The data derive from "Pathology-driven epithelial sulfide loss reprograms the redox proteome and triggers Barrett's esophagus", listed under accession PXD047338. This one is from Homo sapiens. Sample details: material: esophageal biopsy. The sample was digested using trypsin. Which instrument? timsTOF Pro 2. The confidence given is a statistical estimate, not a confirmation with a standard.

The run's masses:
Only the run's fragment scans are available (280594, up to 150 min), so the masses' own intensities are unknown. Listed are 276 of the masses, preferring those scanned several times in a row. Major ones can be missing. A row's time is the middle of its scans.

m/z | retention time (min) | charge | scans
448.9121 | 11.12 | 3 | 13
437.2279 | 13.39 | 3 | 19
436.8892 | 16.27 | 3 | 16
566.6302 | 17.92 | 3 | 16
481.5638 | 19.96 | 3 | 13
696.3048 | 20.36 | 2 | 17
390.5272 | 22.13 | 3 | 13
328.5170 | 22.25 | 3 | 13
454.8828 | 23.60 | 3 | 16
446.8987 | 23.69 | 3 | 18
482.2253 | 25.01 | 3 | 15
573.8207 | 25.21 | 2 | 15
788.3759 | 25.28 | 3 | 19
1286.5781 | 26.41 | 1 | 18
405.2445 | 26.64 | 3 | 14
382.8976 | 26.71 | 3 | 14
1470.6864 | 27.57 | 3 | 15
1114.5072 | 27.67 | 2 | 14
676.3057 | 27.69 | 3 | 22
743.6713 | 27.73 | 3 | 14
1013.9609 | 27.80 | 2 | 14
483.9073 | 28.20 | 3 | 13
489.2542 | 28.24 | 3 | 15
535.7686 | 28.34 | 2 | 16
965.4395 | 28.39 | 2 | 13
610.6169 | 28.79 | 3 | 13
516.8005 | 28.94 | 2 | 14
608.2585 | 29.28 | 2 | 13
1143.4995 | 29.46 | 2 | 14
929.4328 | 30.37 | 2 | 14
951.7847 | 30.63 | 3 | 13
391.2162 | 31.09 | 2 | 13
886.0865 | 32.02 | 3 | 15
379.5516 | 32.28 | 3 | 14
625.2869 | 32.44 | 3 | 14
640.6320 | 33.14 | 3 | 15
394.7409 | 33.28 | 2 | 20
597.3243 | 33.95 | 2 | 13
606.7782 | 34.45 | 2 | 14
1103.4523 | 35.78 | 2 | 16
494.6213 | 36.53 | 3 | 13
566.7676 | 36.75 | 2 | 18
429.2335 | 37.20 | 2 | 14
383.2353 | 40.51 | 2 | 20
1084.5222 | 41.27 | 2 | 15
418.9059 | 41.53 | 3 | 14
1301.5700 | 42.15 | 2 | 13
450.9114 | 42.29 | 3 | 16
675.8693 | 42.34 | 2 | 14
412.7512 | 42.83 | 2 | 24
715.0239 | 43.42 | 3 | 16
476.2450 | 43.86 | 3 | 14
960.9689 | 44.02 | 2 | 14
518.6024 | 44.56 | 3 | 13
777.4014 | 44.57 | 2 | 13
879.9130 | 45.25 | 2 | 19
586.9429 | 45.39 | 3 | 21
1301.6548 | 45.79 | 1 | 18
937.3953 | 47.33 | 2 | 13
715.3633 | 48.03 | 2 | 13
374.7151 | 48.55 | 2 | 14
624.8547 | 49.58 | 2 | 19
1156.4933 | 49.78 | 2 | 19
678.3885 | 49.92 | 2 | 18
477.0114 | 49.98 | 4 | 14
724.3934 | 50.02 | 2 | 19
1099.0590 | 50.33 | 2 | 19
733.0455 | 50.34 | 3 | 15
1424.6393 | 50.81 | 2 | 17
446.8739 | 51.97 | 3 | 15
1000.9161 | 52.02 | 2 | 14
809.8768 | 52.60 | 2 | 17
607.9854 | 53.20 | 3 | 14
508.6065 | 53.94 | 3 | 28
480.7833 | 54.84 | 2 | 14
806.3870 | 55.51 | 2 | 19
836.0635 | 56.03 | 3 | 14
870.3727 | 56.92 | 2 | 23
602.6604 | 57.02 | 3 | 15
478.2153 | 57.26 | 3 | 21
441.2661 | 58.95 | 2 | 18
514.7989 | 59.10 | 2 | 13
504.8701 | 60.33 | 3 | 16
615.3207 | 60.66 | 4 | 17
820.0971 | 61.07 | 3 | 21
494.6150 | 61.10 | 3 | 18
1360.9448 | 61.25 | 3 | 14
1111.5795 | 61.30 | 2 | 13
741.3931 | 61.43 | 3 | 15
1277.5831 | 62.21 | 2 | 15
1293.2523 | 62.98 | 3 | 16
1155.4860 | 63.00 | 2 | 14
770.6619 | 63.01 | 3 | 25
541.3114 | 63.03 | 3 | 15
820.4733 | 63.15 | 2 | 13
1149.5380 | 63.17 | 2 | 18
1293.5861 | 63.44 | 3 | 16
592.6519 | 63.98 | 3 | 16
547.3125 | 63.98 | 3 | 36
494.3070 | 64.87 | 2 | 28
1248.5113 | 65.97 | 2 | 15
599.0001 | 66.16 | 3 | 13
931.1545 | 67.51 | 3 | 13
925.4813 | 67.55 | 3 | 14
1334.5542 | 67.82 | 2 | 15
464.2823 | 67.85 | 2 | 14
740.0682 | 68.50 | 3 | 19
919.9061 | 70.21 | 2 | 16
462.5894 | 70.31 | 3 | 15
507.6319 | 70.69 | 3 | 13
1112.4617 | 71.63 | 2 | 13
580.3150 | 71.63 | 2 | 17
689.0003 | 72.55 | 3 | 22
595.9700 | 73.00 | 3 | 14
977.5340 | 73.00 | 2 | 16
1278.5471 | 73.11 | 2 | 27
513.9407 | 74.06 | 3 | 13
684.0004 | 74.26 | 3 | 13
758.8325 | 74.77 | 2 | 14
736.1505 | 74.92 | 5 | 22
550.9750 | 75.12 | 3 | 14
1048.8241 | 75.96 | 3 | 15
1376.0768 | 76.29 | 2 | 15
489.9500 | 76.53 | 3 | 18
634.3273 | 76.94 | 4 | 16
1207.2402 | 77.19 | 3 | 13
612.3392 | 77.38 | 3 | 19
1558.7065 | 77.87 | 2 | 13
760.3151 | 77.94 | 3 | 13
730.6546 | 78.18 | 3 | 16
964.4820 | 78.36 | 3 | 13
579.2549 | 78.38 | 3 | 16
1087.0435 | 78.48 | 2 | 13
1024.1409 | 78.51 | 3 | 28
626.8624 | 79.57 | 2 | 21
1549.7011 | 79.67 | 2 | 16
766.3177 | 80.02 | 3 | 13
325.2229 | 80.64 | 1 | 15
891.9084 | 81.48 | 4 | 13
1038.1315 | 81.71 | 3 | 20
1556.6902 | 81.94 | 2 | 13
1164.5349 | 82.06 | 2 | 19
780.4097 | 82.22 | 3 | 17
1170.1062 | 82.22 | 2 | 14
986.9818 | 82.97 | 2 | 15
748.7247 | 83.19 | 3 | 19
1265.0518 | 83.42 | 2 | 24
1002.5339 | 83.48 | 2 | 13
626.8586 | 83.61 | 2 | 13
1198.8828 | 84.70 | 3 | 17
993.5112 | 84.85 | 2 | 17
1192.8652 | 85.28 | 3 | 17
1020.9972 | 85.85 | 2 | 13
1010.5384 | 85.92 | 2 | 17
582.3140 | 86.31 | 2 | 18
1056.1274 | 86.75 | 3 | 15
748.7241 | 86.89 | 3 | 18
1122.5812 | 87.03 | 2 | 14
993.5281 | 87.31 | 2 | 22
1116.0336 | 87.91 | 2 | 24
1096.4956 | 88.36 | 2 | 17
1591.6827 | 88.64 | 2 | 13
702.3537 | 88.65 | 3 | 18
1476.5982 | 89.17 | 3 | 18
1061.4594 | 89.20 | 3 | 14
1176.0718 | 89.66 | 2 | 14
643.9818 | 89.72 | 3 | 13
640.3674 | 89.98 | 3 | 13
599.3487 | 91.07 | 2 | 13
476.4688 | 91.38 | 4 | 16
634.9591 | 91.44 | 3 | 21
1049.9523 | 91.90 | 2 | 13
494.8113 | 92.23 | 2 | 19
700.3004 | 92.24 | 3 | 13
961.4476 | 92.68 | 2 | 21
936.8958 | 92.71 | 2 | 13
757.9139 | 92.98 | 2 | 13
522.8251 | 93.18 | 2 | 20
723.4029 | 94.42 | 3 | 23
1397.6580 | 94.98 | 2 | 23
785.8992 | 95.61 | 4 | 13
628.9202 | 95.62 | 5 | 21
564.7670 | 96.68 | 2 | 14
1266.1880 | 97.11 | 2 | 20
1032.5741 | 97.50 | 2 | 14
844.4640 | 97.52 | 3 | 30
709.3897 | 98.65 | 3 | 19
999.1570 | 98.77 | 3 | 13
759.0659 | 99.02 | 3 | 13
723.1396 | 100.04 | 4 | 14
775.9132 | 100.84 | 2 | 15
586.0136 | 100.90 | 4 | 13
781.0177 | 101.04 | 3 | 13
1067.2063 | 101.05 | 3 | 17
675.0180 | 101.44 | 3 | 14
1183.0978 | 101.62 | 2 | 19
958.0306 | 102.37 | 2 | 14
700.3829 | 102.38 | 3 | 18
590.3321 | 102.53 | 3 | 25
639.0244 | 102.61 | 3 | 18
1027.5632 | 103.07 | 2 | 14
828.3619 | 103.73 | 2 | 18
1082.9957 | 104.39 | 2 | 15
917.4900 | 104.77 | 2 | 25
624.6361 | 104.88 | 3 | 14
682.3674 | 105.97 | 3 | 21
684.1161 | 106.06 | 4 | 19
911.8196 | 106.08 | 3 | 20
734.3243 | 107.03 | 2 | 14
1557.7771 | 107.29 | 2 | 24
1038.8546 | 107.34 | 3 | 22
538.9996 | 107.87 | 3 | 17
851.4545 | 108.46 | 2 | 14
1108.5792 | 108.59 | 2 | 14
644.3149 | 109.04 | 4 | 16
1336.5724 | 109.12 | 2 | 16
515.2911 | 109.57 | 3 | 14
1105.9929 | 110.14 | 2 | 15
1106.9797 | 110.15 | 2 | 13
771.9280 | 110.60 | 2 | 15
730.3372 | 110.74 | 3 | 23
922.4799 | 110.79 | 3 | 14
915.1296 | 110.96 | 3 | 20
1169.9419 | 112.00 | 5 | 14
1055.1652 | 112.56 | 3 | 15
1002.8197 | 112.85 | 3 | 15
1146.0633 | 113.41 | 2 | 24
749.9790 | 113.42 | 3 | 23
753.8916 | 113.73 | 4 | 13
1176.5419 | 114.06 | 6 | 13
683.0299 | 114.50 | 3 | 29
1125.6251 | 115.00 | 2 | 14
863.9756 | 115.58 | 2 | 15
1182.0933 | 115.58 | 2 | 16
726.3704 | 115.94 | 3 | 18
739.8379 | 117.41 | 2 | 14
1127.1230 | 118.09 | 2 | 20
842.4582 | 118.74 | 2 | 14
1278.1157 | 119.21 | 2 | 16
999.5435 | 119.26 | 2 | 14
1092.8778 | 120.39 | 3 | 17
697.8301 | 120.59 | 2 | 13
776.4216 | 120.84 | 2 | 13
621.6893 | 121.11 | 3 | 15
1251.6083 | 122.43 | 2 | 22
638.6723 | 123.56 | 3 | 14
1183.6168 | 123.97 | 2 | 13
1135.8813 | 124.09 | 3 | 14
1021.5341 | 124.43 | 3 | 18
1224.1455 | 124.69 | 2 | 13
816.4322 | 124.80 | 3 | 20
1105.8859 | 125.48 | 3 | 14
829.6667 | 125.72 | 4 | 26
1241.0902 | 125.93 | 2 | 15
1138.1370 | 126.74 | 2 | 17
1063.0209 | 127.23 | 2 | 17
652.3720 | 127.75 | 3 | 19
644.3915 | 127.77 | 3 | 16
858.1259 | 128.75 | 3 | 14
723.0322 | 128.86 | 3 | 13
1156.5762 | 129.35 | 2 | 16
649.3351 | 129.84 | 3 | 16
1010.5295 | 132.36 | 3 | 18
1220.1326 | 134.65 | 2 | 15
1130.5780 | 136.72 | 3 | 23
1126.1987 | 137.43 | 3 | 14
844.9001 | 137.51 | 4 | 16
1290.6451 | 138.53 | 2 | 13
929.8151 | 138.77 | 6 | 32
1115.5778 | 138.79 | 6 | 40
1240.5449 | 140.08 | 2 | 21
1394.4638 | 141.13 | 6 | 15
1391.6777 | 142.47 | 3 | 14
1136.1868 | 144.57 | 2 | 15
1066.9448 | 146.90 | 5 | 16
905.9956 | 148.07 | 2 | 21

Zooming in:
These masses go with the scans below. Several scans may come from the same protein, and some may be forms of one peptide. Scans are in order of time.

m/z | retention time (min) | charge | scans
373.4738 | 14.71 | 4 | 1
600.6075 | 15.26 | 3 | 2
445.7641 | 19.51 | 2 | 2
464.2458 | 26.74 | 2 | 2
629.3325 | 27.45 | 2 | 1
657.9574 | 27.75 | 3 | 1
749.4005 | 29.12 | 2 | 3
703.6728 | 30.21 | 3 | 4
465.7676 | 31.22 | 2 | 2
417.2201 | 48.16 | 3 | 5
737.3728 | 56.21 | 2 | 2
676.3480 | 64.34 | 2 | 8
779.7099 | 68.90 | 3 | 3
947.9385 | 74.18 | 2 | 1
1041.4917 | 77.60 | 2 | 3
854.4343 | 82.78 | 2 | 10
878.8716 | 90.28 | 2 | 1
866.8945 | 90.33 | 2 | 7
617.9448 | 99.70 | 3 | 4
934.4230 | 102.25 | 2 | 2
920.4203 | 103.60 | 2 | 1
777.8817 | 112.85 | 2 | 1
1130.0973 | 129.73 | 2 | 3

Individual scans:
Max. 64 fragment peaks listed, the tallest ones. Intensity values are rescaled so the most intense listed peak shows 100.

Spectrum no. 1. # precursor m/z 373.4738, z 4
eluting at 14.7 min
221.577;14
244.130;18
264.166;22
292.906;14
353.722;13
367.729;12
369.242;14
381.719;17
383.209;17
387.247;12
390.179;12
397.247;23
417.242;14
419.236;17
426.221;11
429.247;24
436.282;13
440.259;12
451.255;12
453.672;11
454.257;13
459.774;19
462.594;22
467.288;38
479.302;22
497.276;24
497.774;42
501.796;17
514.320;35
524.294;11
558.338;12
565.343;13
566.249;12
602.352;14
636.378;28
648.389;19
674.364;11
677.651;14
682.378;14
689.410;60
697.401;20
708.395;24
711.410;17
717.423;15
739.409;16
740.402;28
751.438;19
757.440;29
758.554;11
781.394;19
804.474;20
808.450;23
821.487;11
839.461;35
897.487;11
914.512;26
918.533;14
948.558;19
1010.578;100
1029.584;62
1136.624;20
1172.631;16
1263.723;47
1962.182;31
Best candidate: ARPRPGVSRPLER (prob. 90%)
Source protein: CRACD-like protein (CRACDL, Q6NV74)
Explained peaks:
* 417.24 = y3
* 757.44 = y6
* 1010.58 = y9
* 1263.72 = y11
* 367.73 = b7^2
* 821.49 = b8
* 497.28 = y4-NH3
* 739.41 = y6-H2O
* 740.40 = y6-NH3
* 839.46 = y7-NH3
* 717.42 = b7-NH3
* 244.13 = int. GVS

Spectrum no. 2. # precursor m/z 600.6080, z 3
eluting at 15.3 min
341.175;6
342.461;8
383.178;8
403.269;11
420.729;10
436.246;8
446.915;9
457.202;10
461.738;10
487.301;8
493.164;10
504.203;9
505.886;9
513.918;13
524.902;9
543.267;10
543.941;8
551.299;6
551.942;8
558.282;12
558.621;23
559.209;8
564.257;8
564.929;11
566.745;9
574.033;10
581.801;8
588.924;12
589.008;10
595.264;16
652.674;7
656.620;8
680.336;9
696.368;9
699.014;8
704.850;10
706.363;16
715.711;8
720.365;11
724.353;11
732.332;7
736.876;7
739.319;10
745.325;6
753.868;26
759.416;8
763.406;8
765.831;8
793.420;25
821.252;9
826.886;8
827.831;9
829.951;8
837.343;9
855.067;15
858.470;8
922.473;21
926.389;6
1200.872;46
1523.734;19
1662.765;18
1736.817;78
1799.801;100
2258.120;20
Best candidate: M[+15.9949]EDETQKELETM[+15.9949]RK (prob. 99%)
Source protein: Phosphatidylinositol transfer protein beta isoform (PITPNB, P48739)
Explained peaks:
* 551.30 = y4
* 680.34 = y5
* 793.42 = y6
* 922.47 = y7
* 461.74 = y7^2
* 704.85 = y11^2
* 1523.73 = y12
* 826.89 = y13^2
* 504.20 = b8^2
* 487.30 = y4-CH4SO
* 858.47 = y7-CH4SO
* 753.87 = y12-NH3^2
* 1799.80 = p

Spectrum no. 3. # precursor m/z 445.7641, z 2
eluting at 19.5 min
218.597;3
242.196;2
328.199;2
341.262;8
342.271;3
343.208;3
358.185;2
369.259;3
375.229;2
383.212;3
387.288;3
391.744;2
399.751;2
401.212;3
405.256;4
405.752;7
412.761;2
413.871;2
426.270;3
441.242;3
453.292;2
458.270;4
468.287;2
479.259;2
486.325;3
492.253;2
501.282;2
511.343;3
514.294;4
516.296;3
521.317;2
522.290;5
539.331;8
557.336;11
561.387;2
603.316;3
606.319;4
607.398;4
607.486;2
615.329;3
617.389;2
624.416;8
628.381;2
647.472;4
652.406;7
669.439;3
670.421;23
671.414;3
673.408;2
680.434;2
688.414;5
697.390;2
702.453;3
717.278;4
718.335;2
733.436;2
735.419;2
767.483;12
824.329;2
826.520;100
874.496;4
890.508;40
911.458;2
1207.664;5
Best candidate: RLVM[+15.9949]SIR (prob. 80%)
Source protein: Replication protein A 70 kDa DNA-binding subunit (RPA1, P27694) (or a close relative), if the peptide is right
Explained peaks:
* 375.23 = y3
* 369.26 = b3
* 516.30 = b4
* 458.27 = y4-CH4SO
* 670.42 = y6-CH4SO
* 539.33 = b5-CH4SO
* 242.20 = a2
* 341.26 = a3

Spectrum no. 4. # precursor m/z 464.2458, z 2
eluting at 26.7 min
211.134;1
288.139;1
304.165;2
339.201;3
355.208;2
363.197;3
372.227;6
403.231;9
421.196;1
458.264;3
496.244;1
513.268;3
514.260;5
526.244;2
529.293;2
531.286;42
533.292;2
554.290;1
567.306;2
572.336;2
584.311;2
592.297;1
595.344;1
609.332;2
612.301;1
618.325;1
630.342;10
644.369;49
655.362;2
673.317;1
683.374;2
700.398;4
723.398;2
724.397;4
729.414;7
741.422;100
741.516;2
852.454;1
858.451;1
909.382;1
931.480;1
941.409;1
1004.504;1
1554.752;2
Best candidate: GEPLQVER (prob. 99%)
Source protein: Tumor-associated calcium signal transducer 2 (TACSTD2, P09758)
Explained peaks:
* 403.23 = y3
* 531.29 = y4
* 644.37 = y5
* 741.42 = y6
* 514.26 = y4-NH3
* 724.40 = y6-NH3
* 852.45 = y7-H2O
* 339.20 = int. PLQ

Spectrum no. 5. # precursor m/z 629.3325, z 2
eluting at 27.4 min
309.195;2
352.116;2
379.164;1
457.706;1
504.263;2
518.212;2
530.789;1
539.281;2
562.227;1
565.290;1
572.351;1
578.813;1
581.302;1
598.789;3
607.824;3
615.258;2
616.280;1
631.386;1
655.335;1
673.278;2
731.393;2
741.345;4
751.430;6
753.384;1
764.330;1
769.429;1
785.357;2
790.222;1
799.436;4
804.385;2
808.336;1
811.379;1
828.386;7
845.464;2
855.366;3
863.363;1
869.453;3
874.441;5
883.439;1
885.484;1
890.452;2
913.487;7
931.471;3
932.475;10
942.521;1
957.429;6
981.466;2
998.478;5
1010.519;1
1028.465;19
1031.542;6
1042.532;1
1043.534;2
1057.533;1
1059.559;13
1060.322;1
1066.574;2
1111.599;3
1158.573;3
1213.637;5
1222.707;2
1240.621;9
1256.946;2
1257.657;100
Best candidate: TPKGPSSVEDIK (prob. 90%)
Source protein: Nucleophosmin (NPM1, P06748)
Explained peaks:
* 504.26 = y4
* 874.44 = y8
* 931.47 = y9
* 1059.56 = y10
* 578.81 = y11^2
* 655.34 = b7
* 883.44 = b9
* 998.48 = b10
* 1042.53 = y10-NH3
* 309.20 = b3-H2O
* 981.47 = b10-NH3
* 1257.66 = p

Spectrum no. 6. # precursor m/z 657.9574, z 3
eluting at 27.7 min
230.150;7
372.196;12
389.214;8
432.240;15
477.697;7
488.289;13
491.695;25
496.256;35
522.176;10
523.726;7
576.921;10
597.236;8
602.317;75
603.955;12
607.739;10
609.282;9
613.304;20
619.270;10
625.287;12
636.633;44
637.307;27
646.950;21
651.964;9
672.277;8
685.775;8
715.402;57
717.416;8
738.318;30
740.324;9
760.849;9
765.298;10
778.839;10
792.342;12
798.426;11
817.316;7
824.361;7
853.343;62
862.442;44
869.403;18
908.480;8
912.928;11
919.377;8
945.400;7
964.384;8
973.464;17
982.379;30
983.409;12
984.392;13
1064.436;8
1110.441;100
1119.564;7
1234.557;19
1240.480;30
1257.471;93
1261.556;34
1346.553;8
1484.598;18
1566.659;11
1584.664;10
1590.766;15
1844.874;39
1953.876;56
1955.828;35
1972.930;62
Best candidate: MSM[+31.9898]KEVDEQM[+15.9949]LNVQNK (prob. 60%) or M[+31.9898]SMKEVDEQM[+15.9949]LNVQNK (prob. 30%)
Source protein: Tubulin beta-4B chain (TUBB4B, P68371) (or a close relative)
Explained peaks under the best match:
* 389.21 = y3
* 488.29 = y4
* 602.32 = y5
* 715.40 = y6
* 862.44 = y7
* 1119.56 = y9
* 1234.56 = y10
* 1590.77 = y13
* 738.32 = b6
* 853.34 = b7
* 982.38 = b8
* 491.70 = b8^2
* 1110.44 = b9
* 1257.47 = b10
* 685.78 = b11^2
* 1484.60 = b12
* 792.34 = b13^2
* 973.46 = y8-NH3
* 609.28 = y10-NH3^2
* 964.38 = b8-H2O
* 1566.66 = b13-NH3
* 636.63 = p-CH4SO^3
* 651.96 = p-H2O^3

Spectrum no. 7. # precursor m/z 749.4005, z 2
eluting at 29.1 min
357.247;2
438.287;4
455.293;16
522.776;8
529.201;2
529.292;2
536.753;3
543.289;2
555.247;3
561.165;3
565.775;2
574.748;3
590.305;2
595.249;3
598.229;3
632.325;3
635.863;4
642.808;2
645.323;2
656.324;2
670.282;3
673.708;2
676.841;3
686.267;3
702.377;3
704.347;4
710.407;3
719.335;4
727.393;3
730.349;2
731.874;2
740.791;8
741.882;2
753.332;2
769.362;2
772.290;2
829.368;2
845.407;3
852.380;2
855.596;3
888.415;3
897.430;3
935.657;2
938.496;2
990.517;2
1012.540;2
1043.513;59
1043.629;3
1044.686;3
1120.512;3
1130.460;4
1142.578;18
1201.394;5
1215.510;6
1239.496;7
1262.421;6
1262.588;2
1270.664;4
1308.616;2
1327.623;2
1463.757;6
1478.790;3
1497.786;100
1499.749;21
Best candidate: NLKVPSGQNADVQK (prob. 90%)
Source protein: N-alpha-acetyltransferase 50 (NAA50, Q9GZZ1)
Explained peaks:
* 1043.51 = y10
* 1142.58 = y11
* 1270.66 = y12
* 455.29 = b4
* 938.50 = b9
* 656.32 = y6-H2O
* 1497.79 = p
* 555.25 = int. PSGQNA

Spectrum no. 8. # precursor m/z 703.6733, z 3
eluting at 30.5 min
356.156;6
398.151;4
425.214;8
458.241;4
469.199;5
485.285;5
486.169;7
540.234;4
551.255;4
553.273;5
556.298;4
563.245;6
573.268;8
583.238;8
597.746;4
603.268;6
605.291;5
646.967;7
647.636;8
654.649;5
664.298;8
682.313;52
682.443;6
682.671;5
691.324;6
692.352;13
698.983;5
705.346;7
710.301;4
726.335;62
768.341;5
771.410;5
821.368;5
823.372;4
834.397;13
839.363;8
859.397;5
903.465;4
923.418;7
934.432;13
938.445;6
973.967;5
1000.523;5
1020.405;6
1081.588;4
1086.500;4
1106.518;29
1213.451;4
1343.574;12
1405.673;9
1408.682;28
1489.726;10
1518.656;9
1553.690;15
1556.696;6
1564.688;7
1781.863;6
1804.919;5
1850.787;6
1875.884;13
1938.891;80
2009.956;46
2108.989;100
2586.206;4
Best candidate: VAASNIVQM[+15.9949]KDDHDKM[+15.9949]FK (prob. 60%)
Source protein: Proteasome subunit beta type-2 (PSMB2, P49721), if the peptide is right
Explained peaks:
* 1553.69 = y12
* 934.43 = y15^2
* 1938.89 = y16
* 646.97 = y16^3
* 2009.96 = y17
* 556.30 = b6
* 768.34 = y12-H2O^2
* 425.21 = b5-H2O
* 2108.99 = p

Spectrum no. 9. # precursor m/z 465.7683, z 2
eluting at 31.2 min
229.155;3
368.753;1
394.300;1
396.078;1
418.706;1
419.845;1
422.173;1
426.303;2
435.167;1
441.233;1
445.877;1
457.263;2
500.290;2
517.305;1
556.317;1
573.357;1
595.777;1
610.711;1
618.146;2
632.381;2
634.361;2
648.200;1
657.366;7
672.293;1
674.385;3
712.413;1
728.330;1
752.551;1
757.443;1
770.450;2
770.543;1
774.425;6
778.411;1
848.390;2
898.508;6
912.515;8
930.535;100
Best candidate: [+42.0106]-TLTERLR (prob. 90%)
Source protein: Sterol regulatory element-binding protein cleavage-activating protein (SCAP, Q12770)
Explained peaks:
* 573.36 = y4
* 674.39 = y5
* 556.32 = y4-NH3
* 657.37 = y5-NH3
* 770.45 = y6-NH3
* 229.16 = a2
* 457.26 = p-NH3^2
* 930.54 = p

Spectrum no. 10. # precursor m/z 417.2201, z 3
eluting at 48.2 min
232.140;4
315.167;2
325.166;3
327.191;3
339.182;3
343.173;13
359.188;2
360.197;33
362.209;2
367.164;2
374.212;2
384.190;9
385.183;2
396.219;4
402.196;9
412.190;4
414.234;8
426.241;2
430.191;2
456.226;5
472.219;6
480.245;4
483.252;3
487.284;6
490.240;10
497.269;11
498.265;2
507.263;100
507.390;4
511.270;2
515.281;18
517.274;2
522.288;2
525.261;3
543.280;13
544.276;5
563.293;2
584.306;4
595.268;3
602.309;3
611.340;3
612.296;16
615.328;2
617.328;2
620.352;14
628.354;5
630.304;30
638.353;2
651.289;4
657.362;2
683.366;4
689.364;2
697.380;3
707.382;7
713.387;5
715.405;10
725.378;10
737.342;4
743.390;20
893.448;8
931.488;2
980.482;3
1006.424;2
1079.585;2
Best candidate: DIKGESLFQGR (prob. 99%)
Source protein: Tumor-associated calcium signal transducer 2 (TACSTD2, P09758)
Explained peaks:
* 232.14 = y2
* 360.20 = y3
* 507.26 = y4
* 620.35 = y5
* 707.38 = y6
* 893.45 = y8
* 511.27 = y9^2
* 414.23 = b4
* 543.28 = b5
* 630.30 = b6
* 743.39 = b7
* 343.17 = y3-NH3
* 490.24 = y4-NH3
* 689.36 = y6-H2O
* 396.22 = b4-H2O
* 525.26 = b5-H2O
* 612.30 = b6-H2O
* 725.38 = b7-H2O
* 515.28 = a5
* 602.31 = a6
* 315.17 = int. KGE
* 402.20 = int. KGES

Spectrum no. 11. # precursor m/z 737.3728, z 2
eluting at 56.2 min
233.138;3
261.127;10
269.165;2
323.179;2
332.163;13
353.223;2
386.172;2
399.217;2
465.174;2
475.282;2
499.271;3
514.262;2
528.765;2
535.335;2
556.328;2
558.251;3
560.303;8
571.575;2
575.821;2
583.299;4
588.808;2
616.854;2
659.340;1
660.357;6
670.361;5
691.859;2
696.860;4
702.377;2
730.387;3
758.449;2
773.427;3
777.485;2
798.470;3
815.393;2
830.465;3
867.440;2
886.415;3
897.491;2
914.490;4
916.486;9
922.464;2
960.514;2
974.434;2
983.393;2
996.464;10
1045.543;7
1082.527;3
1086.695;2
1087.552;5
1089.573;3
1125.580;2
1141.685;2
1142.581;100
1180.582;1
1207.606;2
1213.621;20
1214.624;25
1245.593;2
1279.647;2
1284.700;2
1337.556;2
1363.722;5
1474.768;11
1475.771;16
Best candidate: M[+15.9949]IAPEGSLVFHEK (prob. 90%)
Source protein: Phosphatidylinositol transfer protein beta isoform (PITPNB, P48739)
Explained peaks:
* 659.34 = y5
* 916.49 = y8
* 1045.54 = y9
* 1142.58 = y10
* 1213.62 = y11
* 261.13 = b2
* 332.16 = b3
* 558.25 = b5
* 815.39 = b8
* 514.26 = y9-H2O^2
* 1180.58 = b11-H2O
* 1214.62 = y11 isotope

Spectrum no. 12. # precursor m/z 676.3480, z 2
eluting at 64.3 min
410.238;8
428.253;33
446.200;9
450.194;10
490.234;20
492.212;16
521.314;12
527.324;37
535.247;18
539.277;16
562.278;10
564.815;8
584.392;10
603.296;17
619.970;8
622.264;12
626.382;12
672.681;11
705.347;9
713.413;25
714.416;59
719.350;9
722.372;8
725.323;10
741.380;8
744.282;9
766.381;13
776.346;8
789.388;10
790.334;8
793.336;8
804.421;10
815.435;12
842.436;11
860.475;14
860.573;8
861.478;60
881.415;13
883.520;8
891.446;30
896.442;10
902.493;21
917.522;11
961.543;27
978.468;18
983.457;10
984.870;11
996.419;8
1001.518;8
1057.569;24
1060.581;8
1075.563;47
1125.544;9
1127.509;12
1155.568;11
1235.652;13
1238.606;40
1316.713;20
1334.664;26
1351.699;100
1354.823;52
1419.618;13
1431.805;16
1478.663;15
Best candidate: IM[+31.9898]NTFSVVPSPK (prob. 90%)
Source protein: Tubulin beta-4B chain (TUBB4B, P68371) (or a close relative)
Explained peaks:
* 428.25 = y4
* 527.32 = y5
* 626.38 = y6
* 713.41 = y7
* 860.48 = y8
* 961.54 = y9
* 1075.56 = y10
* 1238.61 = y11
* 492.21 = b4
* 410.24 = y4-H2O
* 1057.57 = y10-H2O
* 622.26 = b5-NH3
* 450.19 = int. NTFS

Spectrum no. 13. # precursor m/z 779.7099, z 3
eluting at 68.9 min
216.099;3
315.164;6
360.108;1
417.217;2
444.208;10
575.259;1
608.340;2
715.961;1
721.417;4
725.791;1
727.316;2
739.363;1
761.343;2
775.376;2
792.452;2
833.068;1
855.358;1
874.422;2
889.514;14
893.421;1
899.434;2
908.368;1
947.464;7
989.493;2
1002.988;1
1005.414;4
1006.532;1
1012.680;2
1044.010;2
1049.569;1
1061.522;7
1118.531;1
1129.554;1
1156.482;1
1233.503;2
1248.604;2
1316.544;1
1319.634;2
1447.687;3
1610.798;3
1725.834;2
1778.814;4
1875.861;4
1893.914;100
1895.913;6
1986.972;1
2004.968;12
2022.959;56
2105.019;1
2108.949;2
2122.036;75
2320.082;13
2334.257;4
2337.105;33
Best candidate: SQVEPADYKADEDPALFQSVK (prob. 99%)
Source protein: Phosphatidylinositol transfer protein beta isoform (PITPNB, P48739)
Explained peaks:
* 608.34 = y5
* 721.42 = y6
* 792.45 = y7
* 889.51 = y8
* 1248.60 = y11
* 1319.63 = y12
* 1610.80 = y14
* 1725.83 = y15
* 1893.91 = y17
* 947.46 = y17^2
* 2022.96 = y18
* 2122.04 = y19
* 1061.52 = y19^2
* 216.10 = b2
* 315.16 = b3
* 444.21 = b4
* 727.32 = b7
* 2004.97 = y18-H2O
* 1002.99 = y18-H2O^2
* 2105.02 = y19-NH3
* 1316.54 = b12-NH3
* 2337.11 = p

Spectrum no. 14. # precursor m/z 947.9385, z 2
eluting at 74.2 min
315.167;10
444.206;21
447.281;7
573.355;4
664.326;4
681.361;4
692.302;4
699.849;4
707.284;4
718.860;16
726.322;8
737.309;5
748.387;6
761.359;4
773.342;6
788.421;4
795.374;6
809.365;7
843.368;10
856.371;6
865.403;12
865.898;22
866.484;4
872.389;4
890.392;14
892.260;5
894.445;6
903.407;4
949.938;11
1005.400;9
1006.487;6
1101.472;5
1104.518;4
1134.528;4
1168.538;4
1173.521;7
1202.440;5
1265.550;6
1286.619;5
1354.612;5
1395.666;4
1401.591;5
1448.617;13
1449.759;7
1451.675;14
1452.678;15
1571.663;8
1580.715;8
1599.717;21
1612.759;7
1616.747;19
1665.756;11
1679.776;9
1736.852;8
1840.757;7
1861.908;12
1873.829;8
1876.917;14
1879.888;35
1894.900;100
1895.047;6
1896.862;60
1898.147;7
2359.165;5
Against scan 13, this peptide measures about 442.25 Da lighter. Shared peaks include scan 13's b3 and b4. Shifted by that mass: scan 13's y17 to 1451.68 (y13 here), y18 to 1580.72 (y14 here), y19 to 1679.78 (y15 here).
Best candidate: SQVEPADYKADEDPALF (prob. 99%)
Source protein: Phosphatidylinositol transfer protein beta isoform (PITPNB, P48739)
Explained peaks:
* 1354.61 = y12
* 1451.68 = y13
* 1580.72 = y14
* 1679.78 = y15
* 315.17 = b3
* 444.21 = b4
* 890.39 = b8
* 1448.62 = b13
* 773.34 = b14^2
* 865.40 = b16^2
* 872.39 = b8-H2O
* 865.90 = b16^2 isotope
* 1452.68 = y13 isotope

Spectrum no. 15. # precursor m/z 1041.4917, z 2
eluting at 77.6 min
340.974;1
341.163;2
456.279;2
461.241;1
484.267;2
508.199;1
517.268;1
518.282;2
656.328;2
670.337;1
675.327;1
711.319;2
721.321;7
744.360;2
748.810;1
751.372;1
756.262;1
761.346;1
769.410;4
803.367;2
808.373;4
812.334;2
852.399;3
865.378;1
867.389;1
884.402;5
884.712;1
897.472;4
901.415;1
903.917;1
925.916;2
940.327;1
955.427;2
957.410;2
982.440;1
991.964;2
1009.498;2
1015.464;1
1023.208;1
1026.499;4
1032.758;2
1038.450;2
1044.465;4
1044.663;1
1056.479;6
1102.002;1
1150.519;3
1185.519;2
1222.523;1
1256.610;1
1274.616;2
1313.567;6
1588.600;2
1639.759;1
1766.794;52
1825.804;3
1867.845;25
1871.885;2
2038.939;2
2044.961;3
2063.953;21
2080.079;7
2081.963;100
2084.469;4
Best candidate: TLTPAGDLQETFSGM[+15.9949]DQVR (prob. 99%)
Source protein: Presequence protease, mitochondrial (PITRM1, Q5JRX3)
Explained peaks:
* 517.27 = y4
* 721.32 = y6
* 808.37 = y7
* 955.43 = y8
* 1056.48 = y9
* 1185.52 = y10
* 1313.57 = y11
* 1766.79 = y16
* 1867.85 = y17
* 484.27 = b5
* 656.33 = b7
* 769.41 = b8
* 897.47 = b9
* 1026.50 = b10
* 1274.62 = b12
* 744.36 = y7-CH4SO
* 1038.45 = y9-H2O
* 925.92 = y17-NH3^2
* 982.44 = y18-NH3^2
* 1009.50 = b10-NH3
* 1256.61 = b12-H2O
* 456.28 = a5
* 2081.96 = p

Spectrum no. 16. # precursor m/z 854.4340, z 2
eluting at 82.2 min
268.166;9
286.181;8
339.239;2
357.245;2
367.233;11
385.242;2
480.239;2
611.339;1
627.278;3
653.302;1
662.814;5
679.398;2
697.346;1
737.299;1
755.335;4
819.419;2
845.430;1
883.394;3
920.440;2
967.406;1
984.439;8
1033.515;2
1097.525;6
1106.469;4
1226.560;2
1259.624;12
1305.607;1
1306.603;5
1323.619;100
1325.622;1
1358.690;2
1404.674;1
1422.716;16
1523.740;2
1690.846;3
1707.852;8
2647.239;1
Best candidate: unknown

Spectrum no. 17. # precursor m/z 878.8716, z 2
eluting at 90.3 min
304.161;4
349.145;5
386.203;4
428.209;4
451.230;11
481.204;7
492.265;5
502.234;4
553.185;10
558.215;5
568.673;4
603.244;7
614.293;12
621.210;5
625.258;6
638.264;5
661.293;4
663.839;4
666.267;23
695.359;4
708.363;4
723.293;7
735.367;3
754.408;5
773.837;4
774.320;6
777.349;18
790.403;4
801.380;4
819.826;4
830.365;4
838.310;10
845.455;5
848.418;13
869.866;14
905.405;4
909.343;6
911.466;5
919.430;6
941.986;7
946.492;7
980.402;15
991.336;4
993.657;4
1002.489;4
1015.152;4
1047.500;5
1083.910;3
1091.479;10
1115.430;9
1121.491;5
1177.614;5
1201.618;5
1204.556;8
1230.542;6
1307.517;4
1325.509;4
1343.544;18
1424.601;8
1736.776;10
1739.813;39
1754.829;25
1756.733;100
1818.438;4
Best candidate: AAGDVDIGDAAYYFER, carrying an aluminium ion in place of three protons (+23.958 Da) at an undetermined site (prob. 90%)
Source protein: Tumor-associated calcium signal transducer 2 (TACSTD2, P09758)
Explained peaks:
* 304.16 = y2
* 451.23 = y3
* 614.29 = y4
* 777.35 = y5
* 919.43 = y7
* 1091.48 = y9
* 1204.56 = y10
* 1343.54 = y11
* 553.19 = b6
* 666.27 = b7
* 723.29 = b8
* 838.31 = b9
* 909.34 = b10
* 980.40 = b11
* 1424.60 = y12-H2O
* 869.87 = p-H2O^2
* 1756.73 = p
* 603.24 = int. YYFE

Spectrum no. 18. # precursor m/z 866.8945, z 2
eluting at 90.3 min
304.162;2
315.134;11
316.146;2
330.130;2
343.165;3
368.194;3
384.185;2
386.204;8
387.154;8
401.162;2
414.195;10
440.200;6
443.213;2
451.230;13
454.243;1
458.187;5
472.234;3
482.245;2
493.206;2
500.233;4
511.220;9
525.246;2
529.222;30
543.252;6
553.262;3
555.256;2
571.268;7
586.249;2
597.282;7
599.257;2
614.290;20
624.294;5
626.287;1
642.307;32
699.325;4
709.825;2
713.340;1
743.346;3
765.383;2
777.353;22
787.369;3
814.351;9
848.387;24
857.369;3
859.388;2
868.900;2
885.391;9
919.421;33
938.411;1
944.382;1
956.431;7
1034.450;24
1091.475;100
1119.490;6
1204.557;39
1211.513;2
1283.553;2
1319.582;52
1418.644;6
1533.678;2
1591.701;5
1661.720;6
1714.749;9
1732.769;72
Against scan 17, this peptide measures about 23.95 Da lighter. The peaks in common include that scan's y2, y3, y4, y5, y7, y9 and y10. Shifted by that mass: scan 17's b6 to 529.22, b7 to 642.31, b8 to 699.33, b9 to 814.35, b10 to 885.39.
Best candidate: AAGDVDIGDAAYYFER (prob. 99%)
Source protein: Tumor-associated calcium signal transducer 2 (TACSTD2, P09758)
Explained peaks:
* 304.16 = y2
* 451.23 = y3
* 614.29 = y4
* 777.35 = y5
* 848.39 = y6
* 919.42 = y7
* 1034.45 = y8
* 1091.48 = y9
* 1204.56 = y10
* 1319.58 = y11
* 1418.64 = y12
* 709.83 = y12^2
* 1533.68 = y13
* 1661.72 = y15
* 315.13 = b4
* 414.20 = b5
* 529.22 = b6
* 642.31 = b7
* 699.33 = b8
* 814.35 = b9
* 885.39 = b10
* 956.43 = b11
* 1119.49 = b12
* 511.22 = b6-H2O
* 624.29 = b7-H2O
* 938.41 = b11-H2O
* 386.20 = a5
* 1732.77 = p
* 330.13 = int. DVD
* 401.16 = int. DIGD
* 443.21 = int. DVDI

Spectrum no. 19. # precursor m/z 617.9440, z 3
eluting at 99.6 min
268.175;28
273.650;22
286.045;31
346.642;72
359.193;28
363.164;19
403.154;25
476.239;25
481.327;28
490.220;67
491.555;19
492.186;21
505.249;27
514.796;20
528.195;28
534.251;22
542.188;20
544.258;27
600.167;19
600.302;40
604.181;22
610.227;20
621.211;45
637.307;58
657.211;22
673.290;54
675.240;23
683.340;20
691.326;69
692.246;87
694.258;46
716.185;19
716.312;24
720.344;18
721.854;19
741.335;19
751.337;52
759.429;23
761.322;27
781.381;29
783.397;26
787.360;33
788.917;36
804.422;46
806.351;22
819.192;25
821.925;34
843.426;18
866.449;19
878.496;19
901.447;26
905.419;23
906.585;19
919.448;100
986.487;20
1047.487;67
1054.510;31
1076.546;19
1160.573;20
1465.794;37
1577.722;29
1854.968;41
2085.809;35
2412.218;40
Best candidate: M[+15.9949]TDQEAIQDLWQW[+15.9949]R (prob. 70%)
Source protein: Nucleophosmin (NPM1, P06748), if the peptide is right
Explained peaks:
* 505.25 = y3
* 691.33 = y4
* 804.42 = y5
* 919.45 = y6
* 1047.49 = y7
* 1160.57 = y8
* 621.21 = b5
* 692.25 = b6
* 604.18 = b5-NH3
* 741.34 = b7-CH4SO

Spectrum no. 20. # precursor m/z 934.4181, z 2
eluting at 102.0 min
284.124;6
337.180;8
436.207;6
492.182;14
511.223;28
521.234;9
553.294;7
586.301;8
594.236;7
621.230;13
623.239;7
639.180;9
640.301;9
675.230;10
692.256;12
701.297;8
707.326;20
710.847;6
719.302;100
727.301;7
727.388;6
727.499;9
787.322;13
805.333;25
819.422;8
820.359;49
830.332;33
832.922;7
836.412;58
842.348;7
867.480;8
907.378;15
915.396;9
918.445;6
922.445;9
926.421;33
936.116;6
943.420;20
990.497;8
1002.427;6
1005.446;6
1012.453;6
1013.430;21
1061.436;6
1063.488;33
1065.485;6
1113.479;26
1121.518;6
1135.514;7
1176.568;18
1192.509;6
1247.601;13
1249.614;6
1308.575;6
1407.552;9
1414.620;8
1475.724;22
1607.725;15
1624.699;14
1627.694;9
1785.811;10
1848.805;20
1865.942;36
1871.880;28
Best candidate: M[+15.9949]TDQEAIQDLW[+31.9898]QWR (prob. 20%) or M[+15.9949]TDQEAIQDLWQW[+31.9898]R (prob. 20%)
Source protein: Nucleophosmin (NPM1, P06748), if the peptide is right
Explained peaks under the best match:
* 707.33 = y4
* 1063.49 = y7
* 1176.57 = y8
* 1247.60 = y9
* 492.18 = b4
* 621.23 = b5
* 692.26 = b6
* 805.33 = b7
* 675.23 = b6-NH3
* 787.32 = b7-H2O
* 915.40 = b8-H2O

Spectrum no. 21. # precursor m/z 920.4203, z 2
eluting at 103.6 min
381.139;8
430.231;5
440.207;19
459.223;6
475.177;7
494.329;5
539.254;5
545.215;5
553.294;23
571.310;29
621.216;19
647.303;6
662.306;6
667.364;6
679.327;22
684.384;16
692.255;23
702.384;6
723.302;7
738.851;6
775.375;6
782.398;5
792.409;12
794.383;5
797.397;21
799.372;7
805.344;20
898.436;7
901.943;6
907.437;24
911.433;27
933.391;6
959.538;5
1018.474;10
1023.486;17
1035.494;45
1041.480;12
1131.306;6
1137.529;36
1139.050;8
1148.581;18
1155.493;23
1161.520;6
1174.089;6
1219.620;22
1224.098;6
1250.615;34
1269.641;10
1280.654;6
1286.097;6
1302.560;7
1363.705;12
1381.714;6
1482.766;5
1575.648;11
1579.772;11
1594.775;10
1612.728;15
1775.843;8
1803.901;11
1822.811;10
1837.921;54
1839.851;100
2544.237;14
Best candidate: M[+15.9949]TDQEAIQDLW[+3.9949]QWR (prob. 45%) or M[+15.9949]TDQEAIQDLWQW[+3.9949]R (prob. 45%)
Source protein: Nucleophosmin (NPM1, P06748)
Explained peaks under the best match:
* 679.33 = y4
* 792.41 = y5
* 907.44 = y6
* 1035.49 = y7
* 1148.58 = y8
* 1219.62 = y9
* 738.85 = y11^2
* 621.22 = b5
* 692.26 = b6
* 805.34 = b7
* 933.39 = b8
* 1161.52 = b10
* 662.31 = y4-NH3
* 775.38 = y5-NH3
* 1018.47 = y7-NH3

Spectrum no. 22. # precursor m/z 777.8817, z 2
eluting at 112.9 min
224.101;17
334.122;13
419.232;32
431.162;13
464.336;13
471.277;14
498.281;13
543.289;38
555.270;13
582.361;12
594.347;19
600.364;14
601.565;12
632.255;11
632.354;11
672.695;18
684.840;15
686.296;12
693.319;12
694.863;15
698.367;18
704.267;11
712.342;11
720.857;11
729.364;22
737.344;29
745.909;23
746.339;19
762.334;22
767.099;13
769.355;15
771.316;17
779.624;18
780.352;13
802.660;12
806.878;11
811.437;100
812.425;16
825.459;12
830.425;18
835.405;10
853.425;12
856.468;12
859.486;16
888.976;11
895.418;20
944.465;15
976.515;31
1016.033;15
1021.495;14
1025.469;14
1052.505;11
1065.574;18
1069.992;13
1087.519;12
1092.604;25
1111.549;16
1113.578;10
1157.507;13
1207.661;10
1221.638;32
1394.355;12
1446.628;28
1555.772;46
Best candidate: WM[+15.9949]EPAIPVFSFSK (prob. 99%)
Source protein: Protein O-glucosyltransferase 1 (POGLUT1, Q8NBL1)
Explained peaks:
* 811.44 = y7
* 498.28 = y9^2
* 1092.60 = y10
* 1221.64 = y11
* 684.84 = y12^2
* 334.12 = b2
* 1087.52 = b9

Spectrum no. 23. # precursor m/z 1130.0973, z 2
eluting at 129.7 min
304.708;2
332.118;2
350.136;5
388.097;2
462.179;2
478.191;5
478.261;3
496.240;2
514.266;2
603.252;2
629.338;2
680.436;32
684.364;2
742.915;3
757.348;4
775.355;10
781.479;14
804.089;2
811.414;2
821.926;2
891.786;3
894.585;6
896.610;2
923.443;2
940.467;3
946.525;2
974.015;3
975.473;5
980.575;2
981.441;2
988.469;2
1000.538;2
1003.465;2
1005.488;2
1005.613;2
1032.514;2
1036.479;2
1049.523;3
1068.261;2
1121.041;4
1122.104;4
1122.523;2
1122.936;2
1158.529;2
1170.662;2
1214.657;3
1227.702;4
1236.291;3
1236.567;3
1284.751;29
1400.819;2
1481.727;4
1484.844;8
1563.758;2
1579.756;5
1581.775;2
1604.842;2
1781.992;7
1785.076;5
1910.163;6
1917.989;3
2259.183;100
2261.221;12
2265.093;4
Best candidate: M[+31.9898]SVQPTVSLGGFEITPPVVLR (prob. 40%)
Source protein: Nucleophosmin (NPM1, P06748), if the peptide is right
Explained peaks:
* 680.44 = y6
* 781.48 = y7
* 894.59 = y8
* 1170.66 = y10
* 1227.70 = y11
* 1284.75 = y12
* 1484.84 = y14
* 742.92 = y14^2
* 1781.99 = y17
* 350.14 = b3
* 478.19 = b4
* 775.36 = b7
* 975.47 = b9
* 1032.51 = b10
* 1236.57 = b12
* 1579.76 = b15
* 1005.61 = y9-H2O
* 946.53 = y18-H2O^2
* 757.35 = b7-H2O
* 2259.18 = p

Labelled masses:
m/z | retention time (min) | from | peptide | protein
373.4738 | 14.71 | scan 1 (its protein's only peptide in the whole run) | ARPRPGVSRPLER | CRACDL (rests on one peptide)
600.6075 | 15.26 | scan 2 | M[+15.9949]EDETQKELETM[+15.9949]RK | PITPNB
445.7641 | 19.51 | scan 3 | RLVM[+15.9949]SIR (uncertain) | RPA1 (or a close relative), if the peptide is right
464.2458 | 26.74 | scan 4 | GEPLQVER | TACSTD2
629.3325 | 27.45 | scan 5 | TPKGPSSVEDIK | NPM1
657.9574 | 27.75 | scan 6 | MSM[+31.9898]KEVDEQM[+15.9949]LNVQNK (site uncertain) | TUBB4B (or a close relative)
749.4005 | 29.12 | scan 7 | NLKVPSGQNADVQK | NAA50
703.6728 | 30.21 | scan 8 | VAASNIVQM[+15.9949]KDDHDKM[+15.9949]FK (uncertain) | PSMB2, if the peptide is right
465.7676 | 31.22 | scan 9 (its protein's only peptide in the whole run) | [+42.0106]-TLTERLR | SCAP (rests on one peptide)
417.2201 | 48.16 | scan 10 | DIKGESLFQGR | TACSTD2
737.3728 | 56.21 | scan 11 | M[+15.9949]IAPEGSLVFHEK | PITPNB
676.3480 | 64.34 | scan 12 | IM[+31.9898]NTFSVVPSPK | TUBB4B (or a close relative)
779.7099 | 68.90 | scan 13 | SQVEPADYKADEDPALFQSVK | PITPNB
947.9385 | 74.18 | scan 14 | SQVEPADYKADEDPALF | PITPNB
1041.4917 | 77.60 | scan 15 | TLTPAGDLQETFSGM[+15.9949]DQVR | PITRM1
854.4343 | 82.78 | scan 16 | not assigned | -
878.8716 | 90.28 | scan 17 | AAGDVDIGDAAYYFER plus an aluminium ion in place of three protons (+23.958 Da), site not determined | TACSTD2
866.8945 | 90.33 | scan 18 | AAGDVDIGDAAYYFER | TACSTD2
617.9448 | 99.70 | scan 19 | M[+15.9949]TDQEAIQDLWQW[+15.9949]R (uncertain) | NPM1, if the peptide is right
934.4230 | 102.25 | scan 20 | M[+15.9949]TDQEAIQDLW[+31.9898]QWR (only a guess) | NPM1, if the peptide is right
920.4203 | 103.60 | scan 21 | M[+15.9949]TDQEAIQDLW[+3.9949]QWR (site uncertain) | NPM1
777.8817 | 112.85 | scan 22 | WM[+15.9949]EPAIPVFSFSK | POGLUT1
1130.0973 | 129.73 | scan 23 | M[+31.9898]SVQPTVSLGGFEITPPVVLR (only a guess) | NPM1, if the peptide is right

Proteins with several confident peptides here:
- Scans 2, 11, 13 and 14: 4 peptides of Phosphatidylinositol transfer protein beta isoform (PITPNB, P48739). These scans cover residues 74-86, 147-167 and 246-259 of its 271 residues.
- Scans 4, 10, 17 and 18: 3 peptides of Tumor-associated calcium signal transducer 2 (TACSTD2, P09758). These scans cover residues 213-239 and 248-255 of its 323 residues.
- Scans 5 and 21: 2 peptides of Nucleophosmin (NPM1, P06748). These scans cover residues 237-248 and 278-291 of its 294 residues. Scans 19, 20 and 23 may belong here too.
- Scans 6 and 12: 2 peptides of Tubulin beta-4B chain (TUBB4B, P68371). These scans cover residues 163-174 and 321-336 of its 445 residues. Each could also come from a close relative.